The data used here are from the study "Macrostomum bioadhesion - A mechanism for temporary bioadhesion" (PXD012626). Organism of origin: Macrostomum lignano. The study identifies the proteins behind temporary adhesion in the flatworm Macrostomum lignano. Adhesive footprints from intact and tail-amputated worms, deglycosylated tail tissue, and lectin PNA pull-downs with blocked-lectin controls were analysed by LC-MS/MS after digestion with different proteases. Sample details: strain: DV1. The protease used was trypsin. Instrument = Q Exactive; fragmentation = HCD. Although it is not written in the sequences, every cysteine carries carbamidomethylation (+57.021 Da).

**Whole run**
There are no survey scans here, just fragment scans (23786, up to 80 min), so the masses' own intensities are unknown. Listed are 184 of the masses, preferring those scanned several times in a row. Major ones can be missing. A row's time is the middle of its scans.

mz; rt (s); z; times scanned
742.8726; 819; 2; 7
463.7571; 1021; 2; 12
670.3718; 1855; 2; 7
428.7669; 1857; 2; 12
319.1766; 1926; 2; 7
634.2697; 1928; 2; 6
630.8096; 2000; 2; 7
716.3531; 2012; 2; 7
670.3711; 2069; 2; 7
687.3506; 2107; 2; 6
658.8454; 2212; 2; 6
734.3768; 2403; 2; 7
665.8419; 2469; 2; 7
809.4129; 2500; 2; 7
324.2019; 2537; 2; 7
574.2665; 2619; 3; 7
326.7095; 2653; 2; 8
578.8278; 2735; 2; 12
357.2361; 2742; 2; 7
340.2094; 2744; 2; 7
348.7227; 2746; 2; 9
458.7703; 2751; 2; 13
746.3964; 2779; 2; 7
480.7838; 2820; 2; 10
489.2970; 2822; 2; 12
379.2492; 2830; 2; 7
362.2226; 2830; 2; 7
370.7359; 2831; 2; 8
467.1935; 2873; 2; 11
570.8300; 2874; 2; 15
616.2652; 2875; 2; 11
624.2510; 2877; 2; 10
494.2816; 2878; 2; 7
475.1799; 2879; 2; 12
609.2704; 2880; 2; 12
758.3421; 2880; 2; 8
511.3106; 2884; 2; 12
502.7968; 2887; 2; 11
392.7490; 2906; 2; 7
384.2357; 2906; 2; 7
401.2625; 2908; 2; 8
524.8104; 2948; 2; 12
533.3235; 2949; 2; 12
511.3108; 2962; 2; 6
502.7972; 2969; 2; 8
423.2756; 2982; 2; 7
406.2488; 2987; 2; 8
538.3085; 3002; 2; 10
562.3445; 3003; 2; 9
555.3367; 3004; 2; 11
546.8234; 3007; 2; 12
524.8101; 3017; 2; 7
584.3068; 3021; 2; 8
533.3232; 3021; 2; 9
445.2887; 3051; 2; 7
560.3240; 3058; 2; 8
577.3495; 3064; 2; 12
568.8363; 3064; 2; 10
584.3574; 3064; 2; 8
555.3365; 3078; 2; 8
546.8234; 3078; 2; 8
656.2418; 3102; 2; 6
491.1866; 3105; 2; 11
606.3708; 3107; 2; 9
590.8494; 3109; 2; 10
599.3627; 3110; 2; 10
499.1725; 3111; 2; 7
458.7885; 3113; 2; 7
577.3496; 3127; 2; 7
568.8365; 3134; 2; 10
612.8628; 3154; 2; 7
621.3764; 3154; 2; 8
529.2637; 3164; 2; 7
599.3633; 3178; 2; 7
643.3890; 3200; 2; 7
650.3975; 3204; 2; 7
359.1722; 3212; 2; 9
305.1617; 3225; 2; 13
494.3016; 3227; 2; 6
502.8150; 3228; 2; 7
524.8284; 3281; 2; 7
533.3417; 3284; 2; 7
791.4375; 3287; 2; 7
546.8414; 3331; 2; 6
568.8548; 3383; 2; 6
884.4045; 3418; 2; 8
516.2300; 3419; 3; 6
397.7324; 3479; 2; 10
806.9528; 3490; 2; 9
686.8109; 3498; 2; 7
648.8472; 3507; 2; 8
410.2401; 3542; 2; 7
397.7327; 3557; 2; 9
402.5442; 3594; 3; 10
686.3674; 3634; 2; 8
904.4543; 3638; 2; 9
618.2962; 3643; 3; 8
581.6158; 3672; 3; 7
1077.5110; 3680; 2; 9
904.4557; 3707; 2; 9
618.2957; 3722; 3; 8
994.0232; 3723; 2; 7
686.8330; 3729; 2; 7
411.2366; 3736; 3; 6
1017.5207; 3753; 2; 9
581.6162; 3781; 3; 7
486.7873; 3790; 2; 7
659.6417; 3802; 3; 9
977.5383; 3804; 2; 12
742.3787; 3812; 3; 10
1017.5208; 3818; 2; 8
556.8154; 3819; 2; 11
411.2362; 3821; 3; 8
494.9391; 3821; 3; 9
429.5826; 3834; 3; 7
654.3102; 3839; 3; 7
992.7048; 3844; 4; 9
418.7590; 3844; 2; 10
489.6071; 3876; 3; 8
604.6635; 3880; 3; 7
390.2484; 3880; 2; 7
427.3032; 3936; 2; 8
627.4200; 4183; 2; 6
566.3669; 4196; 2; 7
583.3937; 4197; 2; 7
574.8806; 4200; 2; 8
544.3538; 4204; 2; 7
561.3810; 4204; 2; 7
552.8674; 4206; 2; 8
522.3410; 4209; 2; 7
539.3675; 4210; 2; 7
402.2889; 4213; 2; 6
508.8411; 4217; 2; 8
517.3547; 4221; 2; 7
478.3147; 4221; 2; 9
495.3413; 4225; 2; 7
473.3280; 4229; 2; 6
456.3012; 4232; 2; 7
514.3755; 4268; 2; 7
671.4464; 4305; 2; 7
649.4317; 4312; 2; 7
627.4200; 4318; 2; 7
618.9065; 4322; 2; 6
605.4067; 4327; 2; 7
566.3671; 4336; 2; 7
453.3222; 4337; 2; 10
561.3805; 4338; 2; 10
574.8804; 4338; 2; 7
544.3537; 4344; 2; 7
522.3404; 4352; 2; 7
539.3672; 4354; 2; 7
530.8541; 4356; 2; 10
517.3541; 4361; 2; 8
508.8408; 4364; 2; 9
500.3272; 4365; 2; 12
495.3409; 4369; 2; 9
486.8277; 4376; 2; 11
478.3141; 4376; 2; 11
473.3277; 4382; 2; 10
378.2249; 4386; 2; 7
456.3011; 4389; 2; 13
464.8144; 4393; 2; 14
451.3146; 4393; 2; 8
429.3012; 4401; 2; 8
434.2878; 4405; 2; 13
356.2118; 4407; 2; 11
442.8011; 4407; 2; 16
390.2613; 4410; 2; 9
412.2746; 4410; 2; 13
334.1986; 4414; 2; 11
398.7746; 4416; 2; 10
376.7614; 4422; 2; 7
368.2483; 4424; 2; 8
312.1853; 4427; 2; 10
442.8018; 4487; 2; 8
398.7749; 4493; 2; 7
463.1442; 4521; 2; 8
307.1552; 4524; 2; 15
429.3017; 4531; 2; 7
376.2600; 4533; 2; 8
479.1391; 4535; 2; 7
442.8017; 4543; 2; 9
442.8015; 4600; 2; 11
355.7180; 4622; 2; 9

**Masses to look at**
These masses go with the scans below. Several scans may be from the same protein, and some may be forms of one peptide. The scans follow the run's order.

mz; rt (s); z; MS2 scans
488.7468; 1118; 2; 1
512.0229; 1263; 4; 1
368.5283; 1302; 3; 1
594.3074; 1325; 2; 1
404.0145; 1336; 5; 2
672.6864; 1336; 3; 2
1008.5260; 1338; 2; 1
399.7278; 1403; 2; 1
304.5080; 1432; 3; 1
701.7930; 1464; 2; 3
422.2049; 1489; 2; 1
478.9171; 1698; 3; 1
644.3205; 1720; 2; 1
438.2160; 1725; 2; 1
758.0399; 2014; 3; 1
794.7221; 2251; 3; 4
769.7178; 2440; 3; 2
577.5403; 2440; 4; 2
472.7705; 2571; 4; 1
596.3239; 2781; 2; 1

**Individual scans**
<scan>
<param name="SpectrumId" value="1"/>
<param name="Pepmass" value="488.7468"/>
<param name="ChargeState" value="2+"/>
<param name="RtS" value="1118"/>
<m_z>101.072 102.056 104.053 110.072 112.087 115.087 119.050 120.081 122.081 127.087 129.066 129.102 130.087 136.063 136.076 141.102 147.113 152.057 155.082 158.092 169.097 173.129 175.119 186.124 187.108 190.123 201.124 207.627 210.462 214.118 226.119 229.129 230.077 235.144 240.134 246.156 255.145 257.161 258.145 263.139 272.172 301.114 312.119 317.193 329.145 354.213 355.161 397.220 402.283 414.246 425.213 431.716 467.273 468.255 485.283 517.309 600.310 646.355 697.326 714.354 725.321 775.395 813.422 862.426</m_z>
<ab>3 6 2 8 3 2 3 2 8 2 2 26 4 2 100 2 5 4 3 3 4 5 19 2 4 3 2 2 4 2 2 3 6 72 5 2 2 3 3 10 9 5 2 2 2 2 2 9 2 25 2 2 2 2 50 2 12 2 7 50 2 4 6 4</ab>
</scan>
Assigned peaks: 136.076 = immonium Y; 235.144 = a(2)+; 485.283 = y(5)+; 714.354 = y(7)+; 414.246 = y(4)+; 175.119 = y(1)+; 600.310 = y(6)+; 263.139 = b(2)+; 397.220 = y(4)-NH3+; 697.326 = y(7)-NH3+; 230.077 = internal ND; 813.422 = y(8)+; 240.134 = internal APA; 301.114 = internal NDA; 169.097 = internal AP; 158.092 = y(1)-NH3+; 112.087 = immonium R-NH3; 229.129 = y(2)-NH3+; 141.102 = internal AP-CO; 207.627 = y(4)++; 317.193 = y(3)+; 355.161 = internal DAPA; 186.124 = internal VN-CO; 246.156 = y(2)+; 468.255 = y(5)-NH3+; 214.118 = internal VN; 329.145 = internal VND
Interpretation: YVNDAPAAR - 99%
From: FAD-binding PCMH-type domain-containing protein (BOX15_Mlig014266g2, A0A267EG30)

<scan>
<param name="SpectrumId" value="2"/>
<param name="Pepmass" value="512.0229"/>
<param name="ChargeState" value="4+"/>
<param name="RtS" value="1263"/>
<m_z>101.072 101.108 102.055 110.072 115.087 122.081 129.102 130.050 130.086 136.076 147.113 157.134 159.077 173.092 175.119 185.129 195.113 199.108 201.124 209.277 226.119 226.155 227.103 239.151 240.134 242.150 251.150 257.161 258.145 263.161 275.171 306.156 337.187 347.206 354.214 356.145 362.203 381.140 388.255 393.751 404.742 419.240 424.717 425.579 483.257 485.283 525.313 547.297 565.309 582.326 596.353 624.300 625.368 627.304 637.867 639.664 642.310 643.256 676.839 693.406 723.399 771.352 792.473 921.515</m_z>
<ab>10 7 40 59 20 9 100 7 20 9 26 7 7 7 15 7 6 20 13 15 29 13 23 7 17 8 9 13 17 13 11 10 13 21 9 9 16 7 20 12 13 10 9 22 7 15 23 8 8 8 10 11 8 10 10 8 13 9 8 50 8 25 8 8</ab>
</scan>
Assigned peaks: 129.102 = y(1)-H2O+; 110.072 = immonium H; 693.406 = y(6)+; 102.055 = immonium E; 226.119 = internal PQ; 147.113 = y(1)+; 771.352 = b(7)+; 227.103 = internal PE; 525.313 = y(4)+; 425.579 = y(11)+++; 347.206 = y(6)++; 388.255 = y(3)+; 199.108 = internal PE-CO; 130.086 = y(1)-NH3+; 258.145 = y(2)-NH3+; 642.310 = b(6)+; 226.155 = b(2)+; 257.161 = y(2)-H2O+; 337.187 = b(3)-H2O+; 263.161 = y(4)++; 624.300 = b(6)-H2O+; 275.171 = y(2)+; 627.304 = b(11)++; 637.867 = y(11)++; 306.156 = internal PAH; 419.240 = internal PAHL; 101.072 = immonium Q; 596.353 = y(5)+; 643.256 = internal PEEGTE; 251.150 = internal HL; 354.214 = internal PQK; 356.145 = internal PEE; 921.515 = y(8)+; 582.326 = internal PQKEV; 547.297 = internal PAHLQ; 792.473 = y(7)+; 639.664 = y(17)+++; 676.839 = b(12)++; 242.150 = internal LQ; 483.257 = internal EPQK; 101.108 = a(1)+; 159.077 = internal GT
Interpretation: KPEEGTEPQKEVPAHLQK - 99%
From: a variant or close relative of Otopetrin-2 (A0A1I8JCB4)

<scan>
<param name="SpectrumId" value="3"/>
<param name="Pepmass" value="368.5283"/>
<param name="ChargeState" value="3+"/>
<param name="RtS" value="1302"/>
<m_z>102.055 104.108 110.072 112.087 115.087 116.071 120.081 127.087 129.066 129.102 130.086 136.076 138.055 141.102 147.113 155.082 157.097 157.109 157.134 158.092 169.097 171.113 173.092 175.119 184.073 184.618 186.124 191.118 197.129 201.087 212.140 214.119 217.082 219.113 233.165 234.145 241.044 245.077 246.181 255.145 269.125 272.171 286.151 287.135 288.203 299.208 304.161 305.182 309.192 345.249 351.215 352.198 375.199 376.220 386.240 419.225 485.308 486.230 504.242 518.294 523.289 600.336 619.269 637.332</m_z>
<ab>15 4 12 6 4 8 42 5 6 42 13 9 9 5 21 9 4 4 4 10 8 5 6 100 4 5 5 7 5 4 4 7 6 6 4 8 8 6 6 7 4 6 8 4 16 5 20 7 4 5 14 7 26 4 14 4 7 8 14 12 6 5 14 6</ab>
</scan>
Assigned peaks: 175.119 = y(1)+; 375.199 = y(3)+; 304.161 = y(2)+; 102.055 = immonium E; 504.242 = y(4)+; 619.269 = y(5)+; 386.240 = b(4)+; 158.092 = y(1)-NH3+; 169.097 = b(2)-NH3+; 486.230 = y(4)-H2O+; 286.151 = y(2)-H2O+; 485.308 = b(5)+; 112.087 = immonium R-NH3; 600.336 = b(6)+; 299.208 = b(3)+; 141.102 = b(3)-H2O++; 186.124 = b(2)+; 184.618 = b(4)-H2O++; 287.135 = y(2)-NH3+; 157.109 = y(1)-H2O+
Interpretation: KGISVDEAER - 99%
From: methionine synthase (A0A1I8H270)

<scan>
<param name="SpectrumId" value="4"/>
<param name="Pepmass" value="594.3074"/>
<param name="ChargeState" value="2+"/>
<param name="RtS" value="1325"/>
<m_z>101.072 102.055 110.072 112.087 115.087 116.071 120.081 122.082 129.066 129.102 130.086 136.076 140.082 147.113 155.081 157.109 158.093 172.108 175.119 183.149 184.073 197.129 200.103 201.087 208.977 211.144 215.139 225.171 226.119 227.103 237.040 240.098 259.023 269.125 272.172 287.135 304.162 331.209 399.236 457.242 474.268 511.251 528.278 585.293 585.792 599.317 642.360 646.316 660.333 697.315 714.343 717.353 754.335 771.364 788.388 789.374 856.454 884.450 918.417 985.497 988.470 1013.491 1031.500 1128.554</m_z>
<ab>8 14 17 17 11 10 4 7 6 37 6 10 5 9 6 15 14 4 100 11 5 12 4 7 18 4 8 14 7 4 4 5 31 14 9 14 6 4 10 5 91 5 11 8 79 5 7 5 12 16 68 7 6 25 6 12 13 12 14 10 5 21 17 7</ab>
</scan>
Assigned peaks: 175.119 = y(1)+; 474.268 = y(4)+; 585.792 = prec-NH3++; 714.343 = b(6)+; 771.364 = b(7)+; 1013.491 = b(9)+; 1031.500 = y(9)+; 112.087 = immonium R-NH3; 697.315 = b(6)-NH3+; 157.109 = y(1)-H2O+; 158.093 = y(1)-NH3+; 287.135 = y(2)-NH3+; 102.055 = immonium E; 918.417 = y(8)+; 856.454 = a(8)+; 789.374 = y(7)+; 660.333 = y(6)+; 884.450 = b(8)+; 528.278 = b(4)+; 399.236 = b(3)+; 985.497 = a(9)+; 201.087 = internal EA; 754.335 = b(7)-NH3+; 304.162 = y(2)+; 511.251 = b(4)-NH3+; 599.317 = b(5)+; 457.242 = y(4)-NH3+
Interpretation: RIEEADGIER - 99%
From: 1,4-alpha-glucan branching enzyme (BOX15_Mlig017248g1, A0A267G1H5)

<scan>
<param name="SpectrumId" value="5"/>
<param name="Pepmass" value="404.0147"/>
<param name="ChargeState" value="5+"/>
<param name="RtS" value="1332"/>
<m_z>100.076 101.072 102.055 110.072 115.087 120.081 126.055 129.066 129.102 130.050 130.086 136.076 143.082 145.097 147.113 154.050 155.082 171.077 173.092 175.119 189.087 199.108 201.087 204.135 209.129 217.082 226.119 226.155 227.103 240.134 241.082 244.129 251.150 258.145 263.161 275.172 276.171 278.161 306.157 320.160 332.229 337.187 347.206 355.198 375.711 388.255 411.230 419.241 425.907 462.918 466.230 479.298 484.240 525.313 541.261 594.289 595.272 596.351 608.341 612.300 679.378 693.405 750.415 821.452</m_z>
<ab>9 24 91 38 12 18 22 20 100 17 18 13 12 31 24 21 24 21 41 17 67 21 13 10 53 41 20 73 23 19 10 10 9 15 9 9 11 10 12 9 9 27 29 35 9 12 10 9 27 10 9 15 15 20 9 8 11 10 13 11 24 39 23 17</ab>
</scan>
Assigned peaks: 129.102 = y(1)-H2O+; 102.055 = immonium E; 226.155 = b(2)+; 209.129 = b(2)-NH3+; 693.405 = y(6)+; 110.072 = immonium H; 355.198 = b(3)+; 347.206 = y(6)++; 337.187 = b(3)-H2O+; 425.907 = y(11)+++; 147.113 = y(1)+; 101.072 = immonium Q; 525.313 = y(4)+; 130.086 = y(1)-NH3+; 258.145 = y(2)-NH3+; 484.240 = b(4)+; 306.157 = internal PAH; 388.255 = y(3)+; 612.300 = b(6)+; 595.272 = b(6)-NH3+; 596.351 = y(5)+; 466.230 = b(4)-H2O+; 541.261 = b(5)+; 419.241 = internal PAHL; 263.161 = y(4)++; 275.172 = y(2)+; 594.289 = b(6)-H2O+
Interpretation: KPEEGAEPEKEVPAHLQK - 99%
From: Otopetrin-2 (A0A1I8JCB4)

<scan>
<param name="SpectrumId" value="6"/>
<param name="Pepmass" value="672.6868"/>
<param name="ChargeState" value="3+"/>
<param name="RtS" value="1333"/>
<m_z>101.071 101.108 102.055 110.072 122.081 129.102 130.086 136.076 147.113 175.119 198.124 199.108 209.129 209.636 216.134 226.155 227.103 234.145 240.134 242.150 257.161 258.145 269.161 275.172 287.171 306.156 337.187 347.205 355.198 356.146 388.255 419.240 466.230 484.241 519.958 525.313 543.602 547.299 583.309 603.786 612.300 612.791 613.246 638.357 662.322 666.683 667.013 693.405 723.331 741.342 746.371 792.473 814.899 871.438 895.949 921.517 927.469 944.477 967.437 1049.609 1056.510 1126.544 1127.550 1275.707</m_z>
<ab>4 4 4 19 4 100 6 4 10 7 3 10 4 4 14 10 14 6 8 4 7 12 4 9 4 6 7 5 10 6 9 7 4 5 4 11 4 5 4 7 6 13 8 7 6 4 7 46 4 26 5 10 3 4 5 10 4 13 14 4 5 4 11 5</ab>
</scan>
The same neutral mass as scan 5, in a different charge state and at about the same time. Recurring here: scan 5's b(4)+, b(6)+, y(1)+, y(2)+, y(3)+, y(4)+, y(6)+ and y(6)++.
Assigned peaks: 129.102 = y(1)-H2O+; 693.405 = y(6)+; 741.342 = b(7)+; 110.072 = immonium H; 227.103 = internal PE; 967.437 = b(9)+; 612.791 = b(11)++; 944.477 = y(17)++; 258.145 = y(2)-NH3+; 525.313 = y(4)+; 355.198 = b(3)+; 792.473 = y(7)+; 921.517 = y(8)+; 147.113 = y(1)+; 226.155 = b(2)+; 199.108 = internal PE-CO; 275.172 = y(2)+; 388.255 = y(3)+; 613.246 = internal PEEGAE; 337.187 = b(3)-H2O+; 638.357 = y(11)++; 257.161 = y(2)-H2O+; 667.013 = prec-NH3+++; 419.240 = internal PAHL; 603.786 = b(11)-H2O++; 662.322 = b(12)++; 306.156 = internal PAH; 356.146 = internal PEE; 130.086 = y(1)-NH3+; 612.300 = b(6)+; 547.299 = internal PAHLQ; 484.241 = b(4)+; 746.371 = b(14)++; 895.949 = y(16)++; 1275.707 = y(11)+; 347.205 = y(6)++; 583.309 = internal PEKEV; 871.438 = b(16)++; 666.683 = prec-H2O+++; 102.055 = immonium E; 1049.609 = y(9)+; 101.071 = immonium Q; 101.108 = a(1)+; 723.331 = b(7)-H2O+; 242.150 = internal LQ; 209.129 = b(2)-NH3+; 466.230 = b(4)-H2O+; 814.899 = b(15)++
Interpretation: KPEEGAEPEKEVPAHLQK - 99%
From: Otopetrin-2 (A0A1I8JCB4)

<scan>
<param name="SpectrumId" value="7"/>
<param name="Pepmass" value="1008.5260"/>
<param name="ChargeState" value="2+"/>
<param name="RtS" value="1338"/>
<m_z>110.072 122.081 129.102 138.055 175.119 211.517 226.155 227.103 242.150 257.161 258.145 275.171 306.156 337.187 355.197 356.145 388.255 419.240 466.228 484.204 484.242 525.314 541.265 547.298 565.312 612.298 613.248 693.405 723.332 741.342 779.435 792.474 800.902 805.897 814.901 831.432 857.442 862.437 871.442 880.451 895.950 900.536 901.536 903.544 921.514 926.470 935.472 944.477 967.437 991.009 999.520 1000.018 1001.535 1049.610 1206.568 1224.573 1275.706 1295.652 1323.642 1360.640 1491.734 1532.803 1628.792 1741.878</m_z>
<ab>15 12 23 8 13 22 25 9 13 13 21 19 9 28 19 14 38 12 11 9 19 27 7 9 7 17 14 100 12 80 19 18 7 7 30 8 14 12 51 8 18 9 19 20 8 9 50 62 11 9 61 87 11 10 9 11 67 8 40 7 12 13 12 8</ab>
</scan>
Same neutral mass as scan 5, at another charge and at about the same time. Shared peaks include that scan's b(3)+, b(4)+, b(5)+, b(6)+, y(2)+, y(3)+, y(4)+ and y(6)+.
Assigned peaks: 693.405 = y(6)+; 1000.018 = prec-NH3++; 741.342 = b(7)+; 1275.706 = y(11)+; 944.477 = y(17)++; 999.520 = prec-H2O++; 871.442 = b(16)++; 935.472 = b(17)++; 1323.642 = b(12)+; 388.255 = y(3)+; 814.901 = b(15)++; 337.187 = b(3)-H2O+; 525.314 = y(4)+; 226.155 = b(2)+; 129.102 = y(1)-H2O+; 258.145 = y(2)-NH3+; 275.171 = y(2)+; 484.242 = b(4)+; 355.197 = b(3)+; 895.950 = y(16)++; 792.474 = y(7)+; 612.298 = b(6)+; 110.072 = immonium H; 613.248 = internal PEEGAE; 356.145 = internal PEE; 1532.803 = y(14)+; 257.161 = y(2)-H2O+; 242.150 = internal LQ; 1628.792 = b(15)+; 419.240 = internal PAHL; 862.437 = b(16)-H2O++; 1491.734 = b(14)+; 723.332 = b(7)-H2O+; 1224.573 = b(11)+; 466.228 = b(4)-H2O+; 967.437 = b(9)+; 1049.610 = y(9)+; 227.103 = internal PE; 547.298 = internal PAHLQ; 1206.568 = b(11)-H2O+; 306.156 = internal PAH; 926.470 = b(17)-H2O++; 484.204 = internal PEEGA; 921.514 = y(8)+; 1295.652 = a(12)+; 1741.878 = b(16)+; 831.432 = y(15)++; 541.265 = b(5)+; 805.897 = b(15)-H2O++
Interpretation: KPEEGAEPEKEVPAHLQK - 99%
From: Otopetrin-2 (A0A1I8JCB4)

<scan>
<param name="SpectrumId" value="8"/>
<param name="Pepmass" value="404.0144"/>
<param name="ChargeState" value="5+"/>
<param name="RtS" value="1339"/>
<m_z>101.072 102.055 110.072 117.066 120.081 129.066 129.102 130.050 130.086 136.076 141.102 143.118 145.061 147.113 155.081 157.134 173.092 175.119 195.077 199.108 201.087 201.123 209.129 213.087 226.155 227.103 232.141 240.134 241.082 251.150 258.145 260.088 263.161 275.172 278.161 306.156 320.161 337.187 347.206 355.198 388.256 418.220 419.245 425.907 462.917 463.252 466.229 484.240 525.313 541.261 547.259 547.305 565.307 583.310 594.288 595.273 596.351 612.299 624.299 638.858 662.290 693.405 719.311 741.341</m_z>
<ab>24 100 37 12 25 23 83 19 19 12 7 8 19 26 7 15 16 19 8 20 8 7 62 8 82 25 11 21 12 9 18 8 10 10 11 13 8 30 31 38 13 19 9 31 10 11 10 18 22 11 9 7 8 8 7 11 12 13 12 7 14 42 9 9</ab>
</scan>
Same precursor as scan 5 and at about the same time. Recurring here: that scan's y(2)+, y(3)+, y(4)+, y(4)++, y(5)+, y(6)+, y(6)++ and y(11)+++.
Assigned peaks: 102.055 = immonium E; 129.102 = y(1)-H2O+; 226.155 = b(2)+; 209.129 = b(2)-NH3+; 693.405 = y(6)+; 355.198 = b(3)+; 110.072 = immonium H; 347.206 = y(6)++; 425.907 = y(11)+++; 337.187 = b(3)-H2O+; 147.113 = y(1)+; 227.103 = internal PE; 101.072 = immonium Q; 129.066 = internal GA; 525.313 = y(4)+; 199.108 = internal PE-CO; 130.086 = y(1)-NH3+; 258.145 = y(2)-NH3+; 484.240 = b(4)+; 173.092 = internal AE-CO; 388.256 = y(3)+; 306.156 = internal PAH; 612.299 = b(6)+; 596.351 = y(5)+; 595.273 = b(6)-NH3+; 541.261 = b(5)+; 275.172 = y(2)+; 263.161 = y(4)++; 466.229 = b(4)-H2O+; 251.150 = internal HL; 741.341 = b(7)+; 201.087 = internal AE; 583.310 = internal PEKEV; 594.288 = b(6)-H2O+
Interpretation: KPEEGAEPEKEVPAHLQK - 99%
From: Otopetrin-2 (A0A1I8JCB4)

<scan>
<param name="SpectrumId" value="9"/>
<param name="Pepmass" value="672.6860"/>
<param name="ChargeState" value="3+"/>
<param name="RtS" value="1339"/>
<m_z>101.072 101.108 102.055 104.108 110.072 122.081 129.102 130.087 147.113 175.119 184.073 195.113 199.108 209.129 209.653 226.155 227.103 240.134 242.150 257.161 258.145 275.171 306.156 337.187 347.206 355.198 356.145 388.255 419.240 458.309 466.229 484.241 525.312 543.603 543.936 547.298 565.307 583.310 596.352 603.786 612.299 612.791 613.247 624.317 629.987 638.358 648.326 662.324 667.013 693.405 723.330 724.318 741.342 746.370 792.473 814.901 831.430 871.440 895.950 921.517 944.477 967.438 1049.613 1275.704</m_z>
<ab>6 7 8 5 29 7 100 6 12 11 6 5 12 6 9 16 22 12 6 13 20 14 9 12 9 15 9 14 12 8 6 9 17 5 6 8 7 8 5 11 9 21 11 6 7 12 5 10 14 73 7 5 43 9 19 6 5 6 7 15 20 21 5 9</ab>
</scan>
Same neutral mass as scan 8, in a different charge state and at about the same time. Shared peaks include that scan's b(7)+, y(1)+, y(2)+, y(3)+, y(4)+, y(5)+, y(6)+ and y(6)++.
Assigned peaks: 129.102 = y(1)-H2O+; 693.405 = y(6)+; 741.342 = b(7)+; 110.072 = immonium H; 227.103 = internal PE; 967.438 = b(9)+; 612.791 = b(11)++; 944.477 = y(17)++; 258.145 = y(2)-NH3+; 792.473 = y(7)+; 525.312 = y(4)+; 226.155 = b(2)+; 921.517 = y(8)+; 355.198 = b(3)+; 388.255 = y(3)+; 667.013 = prec-NH3+++; 275.171 = y(2)+; 257.161 = y(2)-H2O+; 638.358 = y(11)++; 199.108 = internal PE-CO; 147.113 = y(1)+; 419.240 = internal PAHL; 337.187 = b(3)-H2O+; 613.247 = internal PEEGAE; 603.786 = b(11)-H2O++; 662.324 = b(12)++; 306.156 = internal PAH; 612.299 = b(6)+; 356.145 = internal PEE; 1275.704 = y(11)+; 484.241 = b(4)+; 347.206 = y(6)++; 746.370 = b(14)++; 547.298 = internal PAHLQ; 583.310 = internal PEKEV; 102.055 = immonium E; 895.950 = y(16)++; 101.108 = a(1)+; 723.330 = b(7)-H2O+; 629.987 = y(17)+++; 209.129 = b(2)-NH3+; 130.087 = y(1)-NH3+; 466.229 = b(4)-H2O+; 242.150 = internal LQ; 101.072 = immonium Q; 871.440 = b(16)++; 814.901 = b(15)++; 1049.613 = y(9)+; 724.318 = b(7)-NH3+; 596.352 = y(5)+; 831.430 = y(15)++
Interpretation: KPEEGAEPEKEVPAHLQK - 99%
From: Otopetrin-2 (A0A1I8JCB4)

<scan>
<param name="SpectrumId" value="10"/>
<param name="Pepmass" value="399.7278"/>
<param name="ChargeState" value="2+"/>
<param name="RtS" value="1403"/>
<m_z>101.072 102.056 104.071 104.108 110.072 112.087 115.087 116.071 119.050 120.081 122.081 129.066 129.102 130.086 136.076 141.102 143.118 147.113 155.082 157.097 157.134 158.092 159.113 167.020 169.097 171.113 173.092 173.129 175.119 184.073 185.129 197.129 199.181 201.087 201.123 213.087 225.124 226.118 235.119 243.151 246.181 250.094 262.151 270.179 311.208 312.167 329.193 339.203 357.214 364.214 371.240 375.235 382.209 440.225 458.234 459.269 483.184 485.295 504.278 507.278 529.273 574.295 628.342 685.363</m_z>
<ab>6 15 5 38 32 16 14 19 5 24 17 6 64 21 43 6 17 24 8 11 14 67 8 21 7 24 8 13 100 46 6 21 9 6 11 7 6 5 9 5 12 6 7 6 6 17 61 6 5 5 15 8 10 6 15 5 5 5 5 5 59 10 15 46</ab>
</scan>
Assigned peaks: 175.119 = y(1)+; 158.092 = y(1)-NH3+; 329.193 = y(3)+; 529.273 = y(5)+; 685.363 = y(7)+; 171.113 = b(2)+; 143.118 = a(2)+; 312.167 = y(3)-NH3+; 112.087 = immonium R-NH3; 628.342 = y(6)+; 458.234 = y(4)+; 102.056 = immonium E; 270.179 = b(3)+; 440.225 = y(4)-H2O+
Interpretation: LGVAEPGR - 99%
From: 1,4-alpha-glucan branching enzyme (BOX15_Mlig017248g1, A0A267G1H5)

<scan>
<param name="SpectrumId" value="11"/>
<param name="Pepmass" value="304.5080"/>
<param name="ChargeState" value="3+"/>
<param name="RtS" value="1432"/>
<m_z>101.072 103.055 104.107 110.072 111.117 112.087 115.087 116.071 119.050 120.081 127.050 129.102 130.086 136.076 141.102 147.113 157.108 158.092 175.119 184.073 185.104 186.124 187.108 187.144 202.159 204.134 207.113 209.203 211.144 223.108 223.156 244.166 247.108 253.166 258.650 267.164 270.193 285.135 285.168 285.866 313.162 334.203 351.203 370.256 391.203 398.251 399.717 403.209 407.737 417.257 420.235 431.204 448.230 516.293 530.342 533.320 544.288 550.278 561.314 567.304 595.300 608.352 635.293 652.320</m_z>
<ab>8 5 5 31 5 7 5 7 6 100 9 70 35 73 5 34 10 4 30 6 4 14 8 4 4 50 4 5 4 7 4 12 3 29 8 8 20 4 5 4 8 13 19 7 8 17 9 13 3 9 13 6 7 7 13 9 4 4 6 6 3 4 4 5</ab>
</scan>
Assigned peaks: 120.081 = immonium F; 136.076 = immonium Y; 129.102 = y(1)-H2O+; 204.134 = y(2)+; 130.086 = y(1)-NH3+; 147.113 = y(1)+; 253.166 = b(2)-NH3+; 270.193 = b(2)+; 351.203 = y(3)+; 398.251 = b(3)+; 186.124 = y(2)-H2O+; 399.717 = y(6)++; 533.320 = a(4)+; 187.108 = y(2)-NH3+; 101.072 = immonium Q; 391.203 = y(6)-NH3++; 370.256 = a(3)+; 448.230 = internal RQY; 112.087 = immonium R-NH3; 561.314 = b(4)+; 285.168 = internal RQ; 544.288 = b(4)-NH3+; 595.300 = internal RQYF
Interpretation: IRQYFGK - 99%
From: Otopetrin-2 (A0A1I8JCB4)

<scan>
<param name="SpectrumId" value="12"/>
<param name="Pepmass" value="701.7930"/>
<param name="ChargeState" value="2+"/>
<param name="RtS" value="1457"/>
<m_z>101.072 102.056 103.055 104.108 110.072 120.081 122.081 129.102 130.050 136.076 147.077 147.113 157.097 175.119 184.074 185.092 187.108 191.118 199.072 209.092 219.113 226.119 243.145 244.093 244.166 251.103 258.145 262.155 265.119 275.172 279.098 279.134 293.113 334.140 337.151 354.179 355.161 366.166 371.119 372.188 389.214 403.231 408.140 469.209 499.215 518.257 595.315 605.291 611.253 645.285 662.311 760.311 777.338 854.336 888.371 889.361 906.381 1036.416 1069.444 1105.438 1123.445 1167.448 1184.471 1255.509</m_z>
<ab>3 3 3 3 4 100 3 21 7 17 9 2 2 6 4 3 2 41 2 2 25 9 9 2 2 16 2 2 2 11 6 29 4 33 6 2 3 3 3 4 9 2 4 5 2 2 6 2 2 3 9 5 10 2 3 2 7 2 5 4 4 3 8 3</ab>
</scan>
Assigned peaks: 120.081 = immonium F; 191.118 = a(2)+; 334.140 = b(3)+; 219.113 = b(2)+; 136.076 = immonium Y; 251.103 = internal DY-CO; 275.172 = y(2)+; 777.338 = y(7)+; 662.311 = y(6)+; 147.077 = y(1)+; 389.214 = y(3)+; 243.145 = internal NK; 1184.471 = y(10)+; 130.050 = y(1)-NH3+; 906.381 = y(8)+; 279.098 = internal DY; 1069.444 = y(9)+; 760.311 = y(7)-NH3+; 293.113 = internal YE; 372.188 = y(3)-NH3+; 408.140 = internal DYE; 888.371 = y(8)-H2O+; 101.072 = immonium Q; 1255.509 = y(11)+; 645.285 = y(6)-NH3+; 1167.448 = y(10)-NH3+; 102.056 = immonium E; 889.361 = y(8)-NH3+; 605.291 = y(5)+; 518.257 = y(4)+; 258.145 = y(2)-NH3+; 244.093 = internal EN; 265.119 = internal YE-CO
Interpretation: FADYEDGSENKQ - 99%
From: Otopetrin-2 (A0A1I8JCB4)

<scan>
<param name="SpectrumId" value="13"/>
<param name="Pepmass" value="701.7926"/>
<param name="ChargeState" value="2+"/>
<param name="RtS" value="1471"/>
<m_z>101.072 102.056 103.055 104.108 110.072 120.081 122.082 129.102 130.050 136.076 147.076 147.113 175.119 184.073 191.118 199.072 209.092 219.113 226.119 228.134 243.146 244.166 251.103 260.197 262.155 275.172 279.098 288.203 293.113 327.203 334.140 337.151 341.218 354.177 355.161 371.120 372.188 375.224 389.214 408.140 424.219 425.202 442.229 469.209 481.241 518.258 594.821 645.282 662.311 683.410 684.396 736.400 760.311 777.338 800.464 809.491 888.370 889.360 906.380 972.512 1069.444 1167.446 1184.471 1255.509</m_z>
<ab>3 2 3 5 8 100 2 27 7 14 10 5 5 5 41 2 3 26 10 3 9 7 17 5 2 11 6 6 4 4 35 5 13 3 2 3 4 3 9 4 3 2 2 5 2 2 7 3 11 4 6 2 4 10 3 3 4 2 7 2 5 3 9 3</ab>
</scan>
Same precursor as scan 12 and at about the same time. Shared peaks include that scan's y(3)+, y(4)+, y(6)+, y(7)+, y(8)+, y(9)+, y(10)+ and y(11)+.
Assigned peaks: 120.081 = immonium F; 191.118 = a(2)+; 334.140 = b(3)+; 219.113 = b(2)+; 251.103 = internal DY-CO; 136.076 = immonium Y; 662.311 = y(6)+; 275.172 = y(2)+; 777.338 = y(7)+; 147.076 = y(1)+; 243.146 = internal NK; 1184.471 = y(10)+; 389.214 = y(3)+; 906.380 = y(8)+; 130.050 = y(1)-NH3+; 279.098 = internal DY; 1069.444 = y(9)+; 293.113 = internal YE; 760.311 = y(7)-NH3+; 408.140 = internal DYE; 372.188 = y(3)-NH3+; 888.370 = y(8)-H2O+; 645.282 = y(6)-NH3+; 101.072 = immonium Q; 1255.509 = y(11)+; 1167.446 = y(10)-NH3+; 102.056 = immonium E; 889.360 = y(8)-NH3+; 518.258 = y(4)+
Interpretation: FADYEDGSENKQ - 99%
From: Otopetrin-2 (A0A1I8JCB4)

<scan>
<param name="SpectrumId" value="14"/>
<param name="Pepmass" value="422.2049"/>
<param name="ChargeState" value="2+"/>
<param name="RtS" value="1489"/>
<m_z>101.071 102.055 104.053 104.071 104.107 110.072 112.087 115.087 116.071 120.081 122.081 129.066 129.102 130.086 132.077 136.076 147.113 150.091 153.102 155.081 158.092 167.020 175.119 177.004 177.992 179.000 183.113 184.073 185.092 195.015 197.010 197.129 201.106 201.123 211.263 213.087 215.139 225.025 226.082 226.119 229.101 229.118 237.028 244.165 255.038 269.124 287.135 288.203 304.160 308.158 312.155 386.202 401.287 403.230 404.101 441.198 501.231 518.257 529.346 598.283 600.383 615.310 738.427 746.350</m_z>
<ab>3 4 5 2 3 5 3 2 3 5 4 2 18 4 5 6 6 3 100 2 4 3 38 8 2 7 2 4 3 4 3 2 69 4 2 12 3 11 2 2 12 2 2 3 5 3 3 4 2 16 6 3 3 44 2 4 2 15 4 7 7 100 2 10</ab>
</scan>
Assigned peaks: 615.310 = y(5)+; 201.106 = a(2)+; 403.230 = y(3)+; 175.119 = y(1)+; 308.158 = y(5)++; 518.257 = y(4)+; 229.101 = b(2)+; 213.087 = internal PD; 746.350 = y(6)+; 598.283 = y(5)-NH3+; 312.155 = internal PDV; 104.053 = immonium M; 201.123 = internal VE-CO; 158.092 = y(1)-NH3+; 441.198 = internal PDVE; 102.055 = immonium E; 185.092 = internal PD-CO; 287.135 = y(2)-NH3+; 386.202 = y(3)-NH3+; 112.087 = immonium R-NH3; 501.231 = y(4)-NH3+; 229.118 = internal VE; 304.160 = y(2)+
Interpretation: PMPDVER - 99%
From: Sodium/potassium-transporting ATPase subunit beta (A0A1I8GX12)

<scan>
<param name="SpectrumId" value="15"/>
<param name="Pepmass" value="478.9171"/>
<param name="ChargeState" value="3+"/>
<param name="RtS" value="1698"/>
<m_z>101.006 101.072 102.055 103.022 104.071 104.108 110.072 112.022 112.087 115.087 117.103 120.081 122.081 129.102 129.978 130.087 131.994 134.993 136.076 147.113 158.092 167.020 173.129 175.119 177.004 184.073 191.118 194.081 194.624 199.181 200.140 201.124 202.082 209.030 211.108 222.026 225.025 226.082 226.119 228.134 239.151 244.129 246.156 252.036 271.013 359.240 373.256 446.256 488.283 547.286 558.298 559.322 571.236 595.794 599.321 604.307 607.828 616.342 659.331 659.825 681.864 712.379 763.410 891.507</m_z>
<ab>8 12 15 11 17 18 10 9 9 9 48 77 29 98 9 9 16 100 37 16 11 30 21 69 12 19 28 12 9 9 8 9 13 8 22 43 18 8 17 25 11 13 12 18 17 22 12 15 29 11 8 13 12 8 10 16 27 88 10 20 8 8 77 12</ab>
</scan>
Assigned peaks: 616.342 = y(6)+; 763.410 = y(7)+; 120.081 = immonium F; 175.119 = y(1)+; 488.283 = y(4)+; 228.134 = b(2)+; 359.240 = y(3)+; 211.108 = b(2)-NH3+; 659.825 = y(12)-NH3++; 604.307 = y(11)++; 446.256 = y(8)++; 102.055 = immonium E; 559.322 = y(5)+; 891.507 = y(8)+; 246.156 = y(2)+; 101.072 = immonium Q; 158.092 = y(1)-NH3+; 547.286 = y(10)++; 599.321 = y(6)-NH3+; 659.331 = y(12)-H2O++; 112.087 = immonium R-NH3; 595.794 = y(11)-NH3++; 200.140 = a(2)+
Interpretation: VQNSDKFGAELAR - 99%
From: Myeloid-derived growth factor (BOX15_Mlig006048g1, A0A267DPQ2)

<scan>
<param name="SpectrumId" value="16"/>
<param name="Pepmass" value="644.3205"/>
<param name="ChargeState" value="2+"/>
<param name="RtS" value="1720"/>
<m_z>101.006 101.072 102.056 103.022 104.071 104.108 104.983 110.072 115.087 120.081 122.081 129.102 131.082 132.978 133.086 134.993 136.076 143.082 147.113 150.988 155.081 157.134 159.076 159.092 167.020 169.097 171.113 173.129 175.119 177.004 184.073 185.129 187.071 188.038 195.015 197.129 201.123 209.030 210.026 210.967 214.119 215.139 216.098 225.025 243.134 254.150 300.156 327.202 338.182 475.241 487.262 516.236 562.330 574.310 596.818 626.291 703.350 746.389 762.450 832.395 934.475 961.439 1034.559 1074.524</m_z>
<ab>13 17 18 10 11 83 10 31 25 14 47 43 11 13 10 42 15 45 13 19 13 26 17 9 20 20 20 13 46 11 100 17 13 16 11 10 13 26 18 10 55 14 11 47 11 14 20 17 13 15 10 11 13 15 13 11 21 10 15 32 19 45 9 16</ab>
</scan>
Assigned peaks: 214.119 = b(3)+; 175.119 = y(1)+; 143.082 = b(2)+; 961.439 = y(7)+; 832.395 = y(6)+; 110.072 = immonium H; 115.087 = a(2)+; 703.350 = y(5)+; 102.056 = immonium E; 327.202 = b(4)+; 1074.524 = y(8)+; 574.310 = y(4)+; 136.076 = immonium Y; 475.241 = y(3)+; 338.182 = y(2)+
Interpretation: AAALEEEVHYR - 99%
From: UspA domain-containing protein (BOX15_Mlig017709g2, A0A267GJC1)

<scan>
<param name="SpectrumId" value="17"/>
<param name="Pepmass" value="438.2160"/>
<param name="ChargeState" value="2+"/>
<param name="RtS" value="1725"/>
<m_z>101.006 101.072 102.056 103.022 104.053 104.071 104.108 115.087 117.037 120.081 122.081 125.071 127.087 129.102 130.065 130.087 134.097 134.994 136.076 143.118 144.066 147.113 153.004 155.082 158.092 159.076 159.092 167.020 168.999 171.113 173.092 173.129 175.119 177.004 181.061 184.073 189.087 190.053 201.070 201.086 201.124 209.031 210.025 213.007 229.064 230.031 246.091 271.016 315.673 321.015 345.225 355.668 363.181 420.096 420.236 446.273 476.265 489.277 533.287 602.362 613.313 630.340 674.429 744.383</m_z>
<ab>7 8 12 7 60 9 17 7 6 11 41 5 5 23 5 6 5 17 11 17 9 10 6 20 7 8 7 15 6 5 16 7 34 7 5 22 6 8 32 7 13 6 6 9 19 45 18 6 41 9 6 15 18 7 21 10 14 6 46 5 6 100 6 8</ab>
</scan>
Assigned peaks: 630.340 = y(6)+; 104.053 = immonium M; 533.287 = y(5)+; 315.673 = y(6)++; 175.119 = y(1)+; 229.064 = b(2)-NH3+; 363.181 = y(3)+; 246.091 = b(2)+; 476.265 = y(4)+; 744.383 = y(7)+; 158.092 = y(1)-NH3+; 613.313 = y(6)-NH3+
Interpretation: MNPGLGMR - 99%
From: Sodium/potassium-transporting ATPase subunit beta (A0A1I8GX12)

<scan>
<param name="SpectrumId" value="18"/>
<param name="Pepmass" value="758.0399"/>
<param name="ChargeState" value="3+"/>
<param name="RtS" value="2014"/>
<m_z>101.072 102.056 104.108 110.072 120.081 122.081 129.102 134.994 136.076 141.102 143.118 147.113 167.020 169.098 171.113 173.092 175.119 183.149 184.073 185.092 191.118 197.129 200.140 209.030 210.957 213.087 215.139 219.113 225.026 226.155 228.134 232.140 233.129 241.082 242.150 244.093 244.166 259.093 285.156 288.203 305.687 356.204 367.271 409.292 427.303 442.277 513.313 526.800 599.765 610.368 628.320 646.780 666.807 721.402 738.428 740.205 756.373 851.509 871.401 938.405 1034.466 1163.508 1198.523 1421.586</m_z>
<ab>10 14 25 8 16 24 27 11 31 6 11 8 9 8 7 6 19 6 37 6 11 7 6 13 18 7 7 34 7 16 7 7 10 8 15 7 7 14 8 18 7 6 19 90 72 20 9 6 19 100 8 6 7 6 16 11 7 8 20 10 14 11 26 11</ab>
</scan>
Assigned peaks: 610.368 = y(6)+; 136.076 = immonium Y; 442.277 = y(4)+; 871.401 = b(8)+; 175.119 = y(1)+; 738.428 = y(7)+; 102.056 = immonium E; 1034.466 = b(9)+; 1421.586 = b(12)+; 1163.508 = b(10)+; 101.072 = immonium Q; 513.313 = y(5)+; 628.320 = b(6)+; 851.509 = y(8)+; 756.373 = b(7)+; 305.687 = y(6)++; 232.140 = y(2)+; 646.780 = b(11)++; 356.204 = b(3)+; 721.402 = y(7)-NH3+
Interpretation: RAQSGQQDYEEELQPAPIGR - 99%
From: FAD-binding PCMH-type domain-containing protein (BOX15_Mlig014266g2, A0A267EG30)

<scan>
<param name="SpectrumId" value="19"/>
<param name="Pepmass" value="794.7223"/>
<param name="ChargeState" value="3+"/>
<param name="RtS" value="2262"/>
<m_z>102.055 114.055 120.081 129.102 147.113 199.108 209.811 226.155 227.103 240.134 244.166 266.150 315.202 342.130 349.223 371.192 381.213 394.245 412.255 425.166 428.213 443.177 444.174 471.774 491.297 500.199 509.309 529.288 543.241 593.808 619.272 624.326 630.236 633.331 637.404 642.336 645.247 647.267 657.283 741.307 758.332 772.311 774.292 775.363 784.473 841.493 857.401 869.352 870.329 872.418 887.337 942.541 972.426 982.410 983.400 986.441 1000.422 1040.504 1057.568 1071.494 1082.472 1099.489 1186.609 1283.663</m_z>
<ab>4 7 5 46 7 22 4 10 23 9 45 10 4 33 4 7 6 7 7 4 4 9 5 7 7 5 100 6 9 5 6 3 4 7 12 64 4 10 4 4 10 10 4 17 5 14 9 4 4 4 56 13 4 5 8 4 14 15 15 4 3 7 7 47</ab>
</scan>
Assigned peaks: 509.309 = y(5)+; 642.336 = y(12)++; 887.337 = b(8)+; 1283.663 = y(12)+; 129.102 = y(1)-H2O+; 244.166 = y(2)+; 342.130 = internal PED; 227.103 = internal PE; 199.108 = internal PE-CO; 1057.568 = y(10)+; 1000.422 = b(9)+; 841.493 = y(8)+; 942.541 = y(9)+; 637.404 = y(6)+; 226.155 = y(2)-H2O+; 772.311 = b(7)+; 266.150 = internal PPA; 647.267 = internal PEDTGF; 443.177 = internal PEDT; 543.241 = b(5)+; 983.400 = b(9)-NH3+; 633.331 = y(12)-H2O++; 147.113 = y(1)+; 1099.489 = b(10)+; 412.255 = y(4)+; 471.774 = y(9)++; 1186.609 = y(11)+; 371.192 = b(3)+; 114.055 = b(1)+; 394.245 = y(4)-H2O+; 529.288 = y(10)++; 500.199 = internal PEDTG; 982.410 = b(9)-H2O+; 784.473 = y(7)+; 120.081 = immonium F; 444.174 = b(8)++; 593.808 = y(11)++; 102.055 = immonium E; 1071.494 = a(10)+; 315.202 = y(3)+; 657.283 = b(6)+; 428.213 = b(4)+; 972.426 = a(9)+; 1082.472 = b(10)-NH3+
Interpretation: (ac)-AEKGDNDDLVPEDTGFKPPAPK - 99%
From: Rho GDP-dissociation inhibitor 3 (BOX15_Mlig000762g1, A0A267FS27)

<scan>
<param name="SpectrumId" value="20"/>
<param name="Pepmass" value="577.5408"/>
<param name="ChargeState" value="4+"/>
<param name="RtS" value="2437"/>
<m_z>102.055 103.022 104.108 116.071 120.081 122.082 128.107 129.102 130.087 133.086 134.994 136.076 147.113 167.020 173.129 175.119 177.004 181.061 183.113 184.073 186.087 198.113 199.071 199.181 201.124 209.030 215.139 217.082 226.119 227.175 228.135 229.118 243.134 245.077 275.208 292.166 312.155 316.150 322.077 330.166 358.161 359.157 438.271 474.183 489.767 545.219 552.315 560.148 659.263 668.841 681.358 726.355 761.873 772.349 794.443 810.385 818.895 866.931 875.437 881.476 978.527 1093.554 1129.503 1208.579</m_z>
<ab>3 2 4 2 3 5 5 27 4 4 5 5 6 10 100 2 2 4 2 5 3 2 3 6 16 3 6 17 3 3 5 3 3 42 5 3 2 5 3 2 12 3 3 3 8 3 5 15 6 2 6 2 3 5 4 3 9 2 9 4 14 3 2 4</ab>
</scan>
Assigned peaks: 173.129 = a(2)+; 245.077 = internal DE; 129.102 = y(1)-H2O+; 217.082 = internal DE-CO; 201.124 = b(2)+; 978.527 = y(8)+; 358.161 = internal LDE; 818.895 = y(14)++; 875.437 = y(15)++; 489.767 = y(8)++; 681.358 = y(5)+; 215.139 = internal EI-CO; 147.113 = y(1)+; 199.181 = internal IL-CO; 552.315 = y(4)+; 228.135 = internal LN; 316.150 = b(3)+; 136.076 = immonium Y; 275.208 = y(2)+; 881.476 = y(7)+; 1208.579 = y(10)+; 794.443 = y(6)+; 130.087 = y(1)-NH3+; 102.055 = immonium E; 761.873 = y(13)++; 810.385 = y(14)-NH3++; 292.166 = internal YK; 1093.554 = y(9)+; 229.118 = internal LD; 359.157 = internal DKD; 186.087 = internal NA; 243.134 = internal EI; 474.183 = internal DKDD; 227.175 = internal IL; 438.271 = y(3)+; 726.355 = y(12)++; 183.113 = b(2)-H2O+; 668.841 = y(11)++; 330.166 = internal SLE; 312.155 = internal SLE-H2O; 866.931 = y(15)-NH3++
Interpretation: SLDEILNADKDDPSLENYKK - 99%
From: Rho GDP-dissociation inhibitor 3 (BOX15_Mlig000762g1, A0A267FS27)

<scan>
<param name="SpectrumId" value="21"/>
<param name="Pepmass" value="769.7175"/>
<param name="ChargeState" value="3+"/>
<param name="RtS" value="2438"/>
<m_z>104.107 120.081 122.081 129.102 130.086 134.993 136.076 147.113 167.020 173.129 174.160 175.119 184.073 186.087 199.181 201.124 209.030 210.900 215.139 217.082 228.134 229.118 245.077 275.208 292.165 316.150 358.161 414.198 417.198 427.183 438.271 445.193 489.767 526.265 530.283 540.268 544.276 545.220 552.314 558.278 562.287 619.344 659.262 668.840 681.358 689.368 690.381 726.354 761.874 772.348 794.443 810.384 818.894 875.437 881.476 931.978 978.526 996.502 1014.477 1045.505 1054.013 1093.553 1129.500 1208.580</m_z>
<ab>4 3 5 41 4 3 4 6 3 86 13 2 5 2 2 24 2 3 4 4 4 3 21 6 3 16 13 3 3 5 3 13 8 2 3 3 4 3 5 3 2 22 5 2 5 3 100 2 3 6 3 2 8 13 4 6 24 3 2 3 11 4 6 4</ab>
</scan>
The same neutral mass as scan 20, at another charge and at about the same time. Recurring here: scan 20's y(8)++, y(9)+, y(10)+, y(11)++, y(12)++, y(13)++, y(14)++ and y(15)++.
Assigned peaks: 173.129 = a(2)+; 129.102 = y(1)-H2O+; 978.526 = y(8)+; 201.124 = b(2)+; 245.077 = internal DE; 316.150 = b(3)+; 358.161 = internal LDE; 445.193 = b(4)+; 875.437 = y(15)++; 1054.013 = y(18)++; 489.767 = y(8)++; 818.894 = y(14)++; 147.113 = y(1)+; 931.978 = y(16)++; 275.208 = y(2)+; 552.314 = y(4)+; 427.183 = b(4)-H2O+; 681.358 = y(5)+; 1093.553 = y(9)+; 136.076 = immonium Y; 228.134 = internal LN; 1208.580 = y(10)+; 881.476 = y(7)+; 217.082 = internal DE-CO; 130.086 = y(1)-NH3+; 229.118 = internal LD; 1045.505 = y(18)-NH3++; 558.278 = b(5)+; 794.443 = y(6)+; 530.283 = a(5)+; 292.165 = internal YK; 761.874 = y(13)++; 540.268 = b(5)-H2O+; 417.198 = a(4)+; 996.502 = y(17)++; 438.271 = y(3)+; 414.198 = internal LNAD; 810.384 = y(14)-NH3++; 668.840 = y(11)++; 186.087 = internal NA; 726.354 = y(12)++
Interpretation: SLDEILNADKDDPSLENYKK - 99%
From: Rho GDP-dissociation inhibitor 3 (BOX15_Mlig000762g1, A0A267FS27)

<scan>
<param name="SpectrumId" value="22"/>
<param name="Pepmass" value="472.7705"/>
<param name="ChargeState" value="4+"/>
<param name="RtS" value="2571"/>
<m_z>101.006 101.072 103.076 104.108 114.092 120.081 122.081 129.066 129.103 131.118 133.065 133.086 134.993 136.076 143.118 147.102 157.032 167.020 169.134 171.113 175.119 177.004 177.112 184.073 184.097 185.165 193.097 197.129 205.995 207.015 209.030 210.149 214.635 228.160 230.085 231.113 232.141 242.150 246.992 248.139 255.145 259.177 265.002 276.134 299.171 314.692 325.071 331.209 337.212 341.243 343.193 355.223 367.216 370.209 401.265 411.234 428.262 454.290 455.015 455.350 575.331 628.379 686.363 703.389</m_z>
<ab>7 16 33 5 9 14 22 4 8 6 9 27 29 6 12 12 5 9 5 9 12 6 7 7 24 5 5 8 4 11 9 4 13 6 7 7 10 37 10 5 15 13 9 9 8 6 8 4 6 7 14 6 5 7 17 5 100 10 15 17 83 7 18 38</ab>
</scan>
Assigned peaks: none made
Interpretation: no reliable match

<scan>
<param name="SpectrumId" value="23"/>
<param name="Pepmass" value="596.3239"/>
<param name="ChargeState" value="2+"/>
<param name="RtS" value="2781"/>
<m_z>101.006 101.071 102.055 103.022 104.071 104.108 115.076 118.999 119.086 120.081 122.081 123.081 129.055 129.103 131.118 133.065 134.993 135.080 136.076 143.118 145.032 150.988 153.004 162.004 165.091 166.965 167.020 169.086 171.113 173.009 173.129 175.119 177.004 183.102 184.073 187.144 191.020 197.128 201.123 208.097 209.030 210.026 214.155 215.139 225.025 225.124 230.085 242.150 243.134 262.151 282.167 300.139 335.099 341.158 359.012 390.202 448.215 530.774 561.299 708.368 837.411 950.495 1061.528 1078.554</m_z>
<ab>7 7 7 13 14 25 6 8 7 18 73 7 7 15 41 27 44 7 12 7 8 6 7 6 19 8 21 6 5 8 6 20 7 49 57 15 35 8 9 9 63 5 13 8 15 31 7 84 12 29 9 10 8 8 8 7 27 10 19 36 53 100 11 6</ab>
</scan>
Assigned peaks: 950.495 = y(8)+; 242.150 = b(2)+; 837.411 = y(7)+; 708.368 = y(6)+; 225.124 = b(2)-NH3+; 262.151 = y(2)+; 448.215 = y(4)+; 175.119 = y(1)+; 561.299 = y(5)+; 120.081 = immonium F; 214.155 = a(2)+; 1061.528 = y(9)-NH3+; 530.774 = y(9)-H2O++; 390.202 = internal IEF; 101.071 = immonium Q; 102.055 = immonium E; 1078.554 = y(9)+
Interpretation: IQIEFLGESR - 99%
From: Rho GDP-dissociation inhibitor 3 (BOX15_Mlig000762g1, A0A267FS27)

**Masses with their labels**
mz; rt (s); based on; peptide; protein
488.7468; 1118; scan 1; YVNDAPAAR; FAD-binding PCMH-type domain-containing protein (A0A267EG30)
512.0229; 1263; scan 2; KPEEGTEPQKEVPAHLQK; a variant or close relative of Otopetrin-2 (A0A1I8JCB4)
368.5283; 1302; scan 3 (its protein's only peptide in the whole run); KGISVDEAER; methionine synthase (A0A1I8H270) (rests on one peptide)
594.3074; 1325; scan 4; RIEEADGIER; 1,4-alpha-glucan branching enzyme (A0A267G1H5)
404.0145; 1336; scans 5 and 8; KPEEGAEPEKEVPAHLQK; Otopetrin-2 (A0A1I8JCB4)
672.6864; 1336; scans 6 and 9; KPEEGAEPEKEVPAHLQK; Otopetrin-2 (A0A1I8JCB4)
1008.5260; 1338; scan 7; KPEEGAEPEKEVPAHLQK; Otopetrin-2 (A0A1I8JCB4)
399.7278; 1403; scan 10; LGVAEPGR; 1,4-alpha-glucan branching enzyme (A0A267G1H5)
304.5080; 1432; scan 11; IRQYFGK; Otopetrin-2 (A0A1I8JCB4)
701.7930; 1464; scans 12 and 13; FADYEDGSENKQ; Otopetrin-2 (A0A1I8JCB4)
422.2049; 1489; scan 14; PMPDVER; Sodium/potassium-transporting ATPase subunit beta (A0A1I8GX12)
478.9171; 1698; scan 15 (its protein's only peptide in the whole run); VQNSDKFGAELAR; Myeloid-derived growth factor (A0A267DPQ2) (rests on one peptide)
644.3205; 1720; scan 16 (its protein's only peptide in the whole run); AAALEEEVHYR; UspA domain-containing protein (A0A267GJC1) (rests on one peptide)
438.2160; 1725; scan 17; MNPGLGMR; Sodium/potassium-transporting ATPase subunit beta (A0A1I8GX12)
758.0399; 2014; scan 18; RAQSGQQDYEEELQPAPIGR; FAD-binding PCMH-type domain-containing protein (A0A267EG30)
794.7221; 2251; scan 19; (ac)-AEKGDNDDLVPEDTGFKPPAPK; Rho GDP-dissociation inhibitor 3 (A0A267FS27)
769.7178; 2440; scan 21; SLDEILNADKDDPSLENYKK; Rho GDP-dissociation inhibitor 3 (A0A267FS27)
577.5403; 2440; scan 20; SLDEILNADKDDPSLENYKK; Rho GDP-dissociation inhibitor 3 (A0A267FS27)
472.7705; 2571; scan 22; no label; -
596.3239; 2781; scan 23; IQIEFLGESR; Rho GDP-dissociation inhibitor 3 (A0A267FS27)

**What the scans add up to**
- Scans 1 and 18: 2 peptides of FAD-binding PCMH-type domain-containing protein (BOX15_Mlig014266g2, A0A267EG30). These scans cover residues 528-547 and 564-572 of its 1293 residues.
- Scans 2, 5, 6, 7, 8, 9, 11, 12 and 13: 4 peptides of Otopetrin-2 (A0A1I8JCB4) or of its close relatives.
- Scans 4 and 10: 2 peptides of 1,4-alpha-glucan branching enzyme (BOX15_Mlig017248g1, A0A267G1H5). These scans cover residues 44-53 and 627-634 of its 692 residues.
- Scans 14 and 17: 2 peptides of Sodium/potassium-transporting ATPase subunit beta (A0A1I8GX12). These scans cover residues 82-96 of its 309 residues.
- Scans 19, 20, 21 and 23: 3 peptides of Rho GDP-dissociation inhibitor 3 (BOX15_Mlig000762g1, A0A267FS27). These scans cover residues 13-54 and 77-86 of its 208 residues.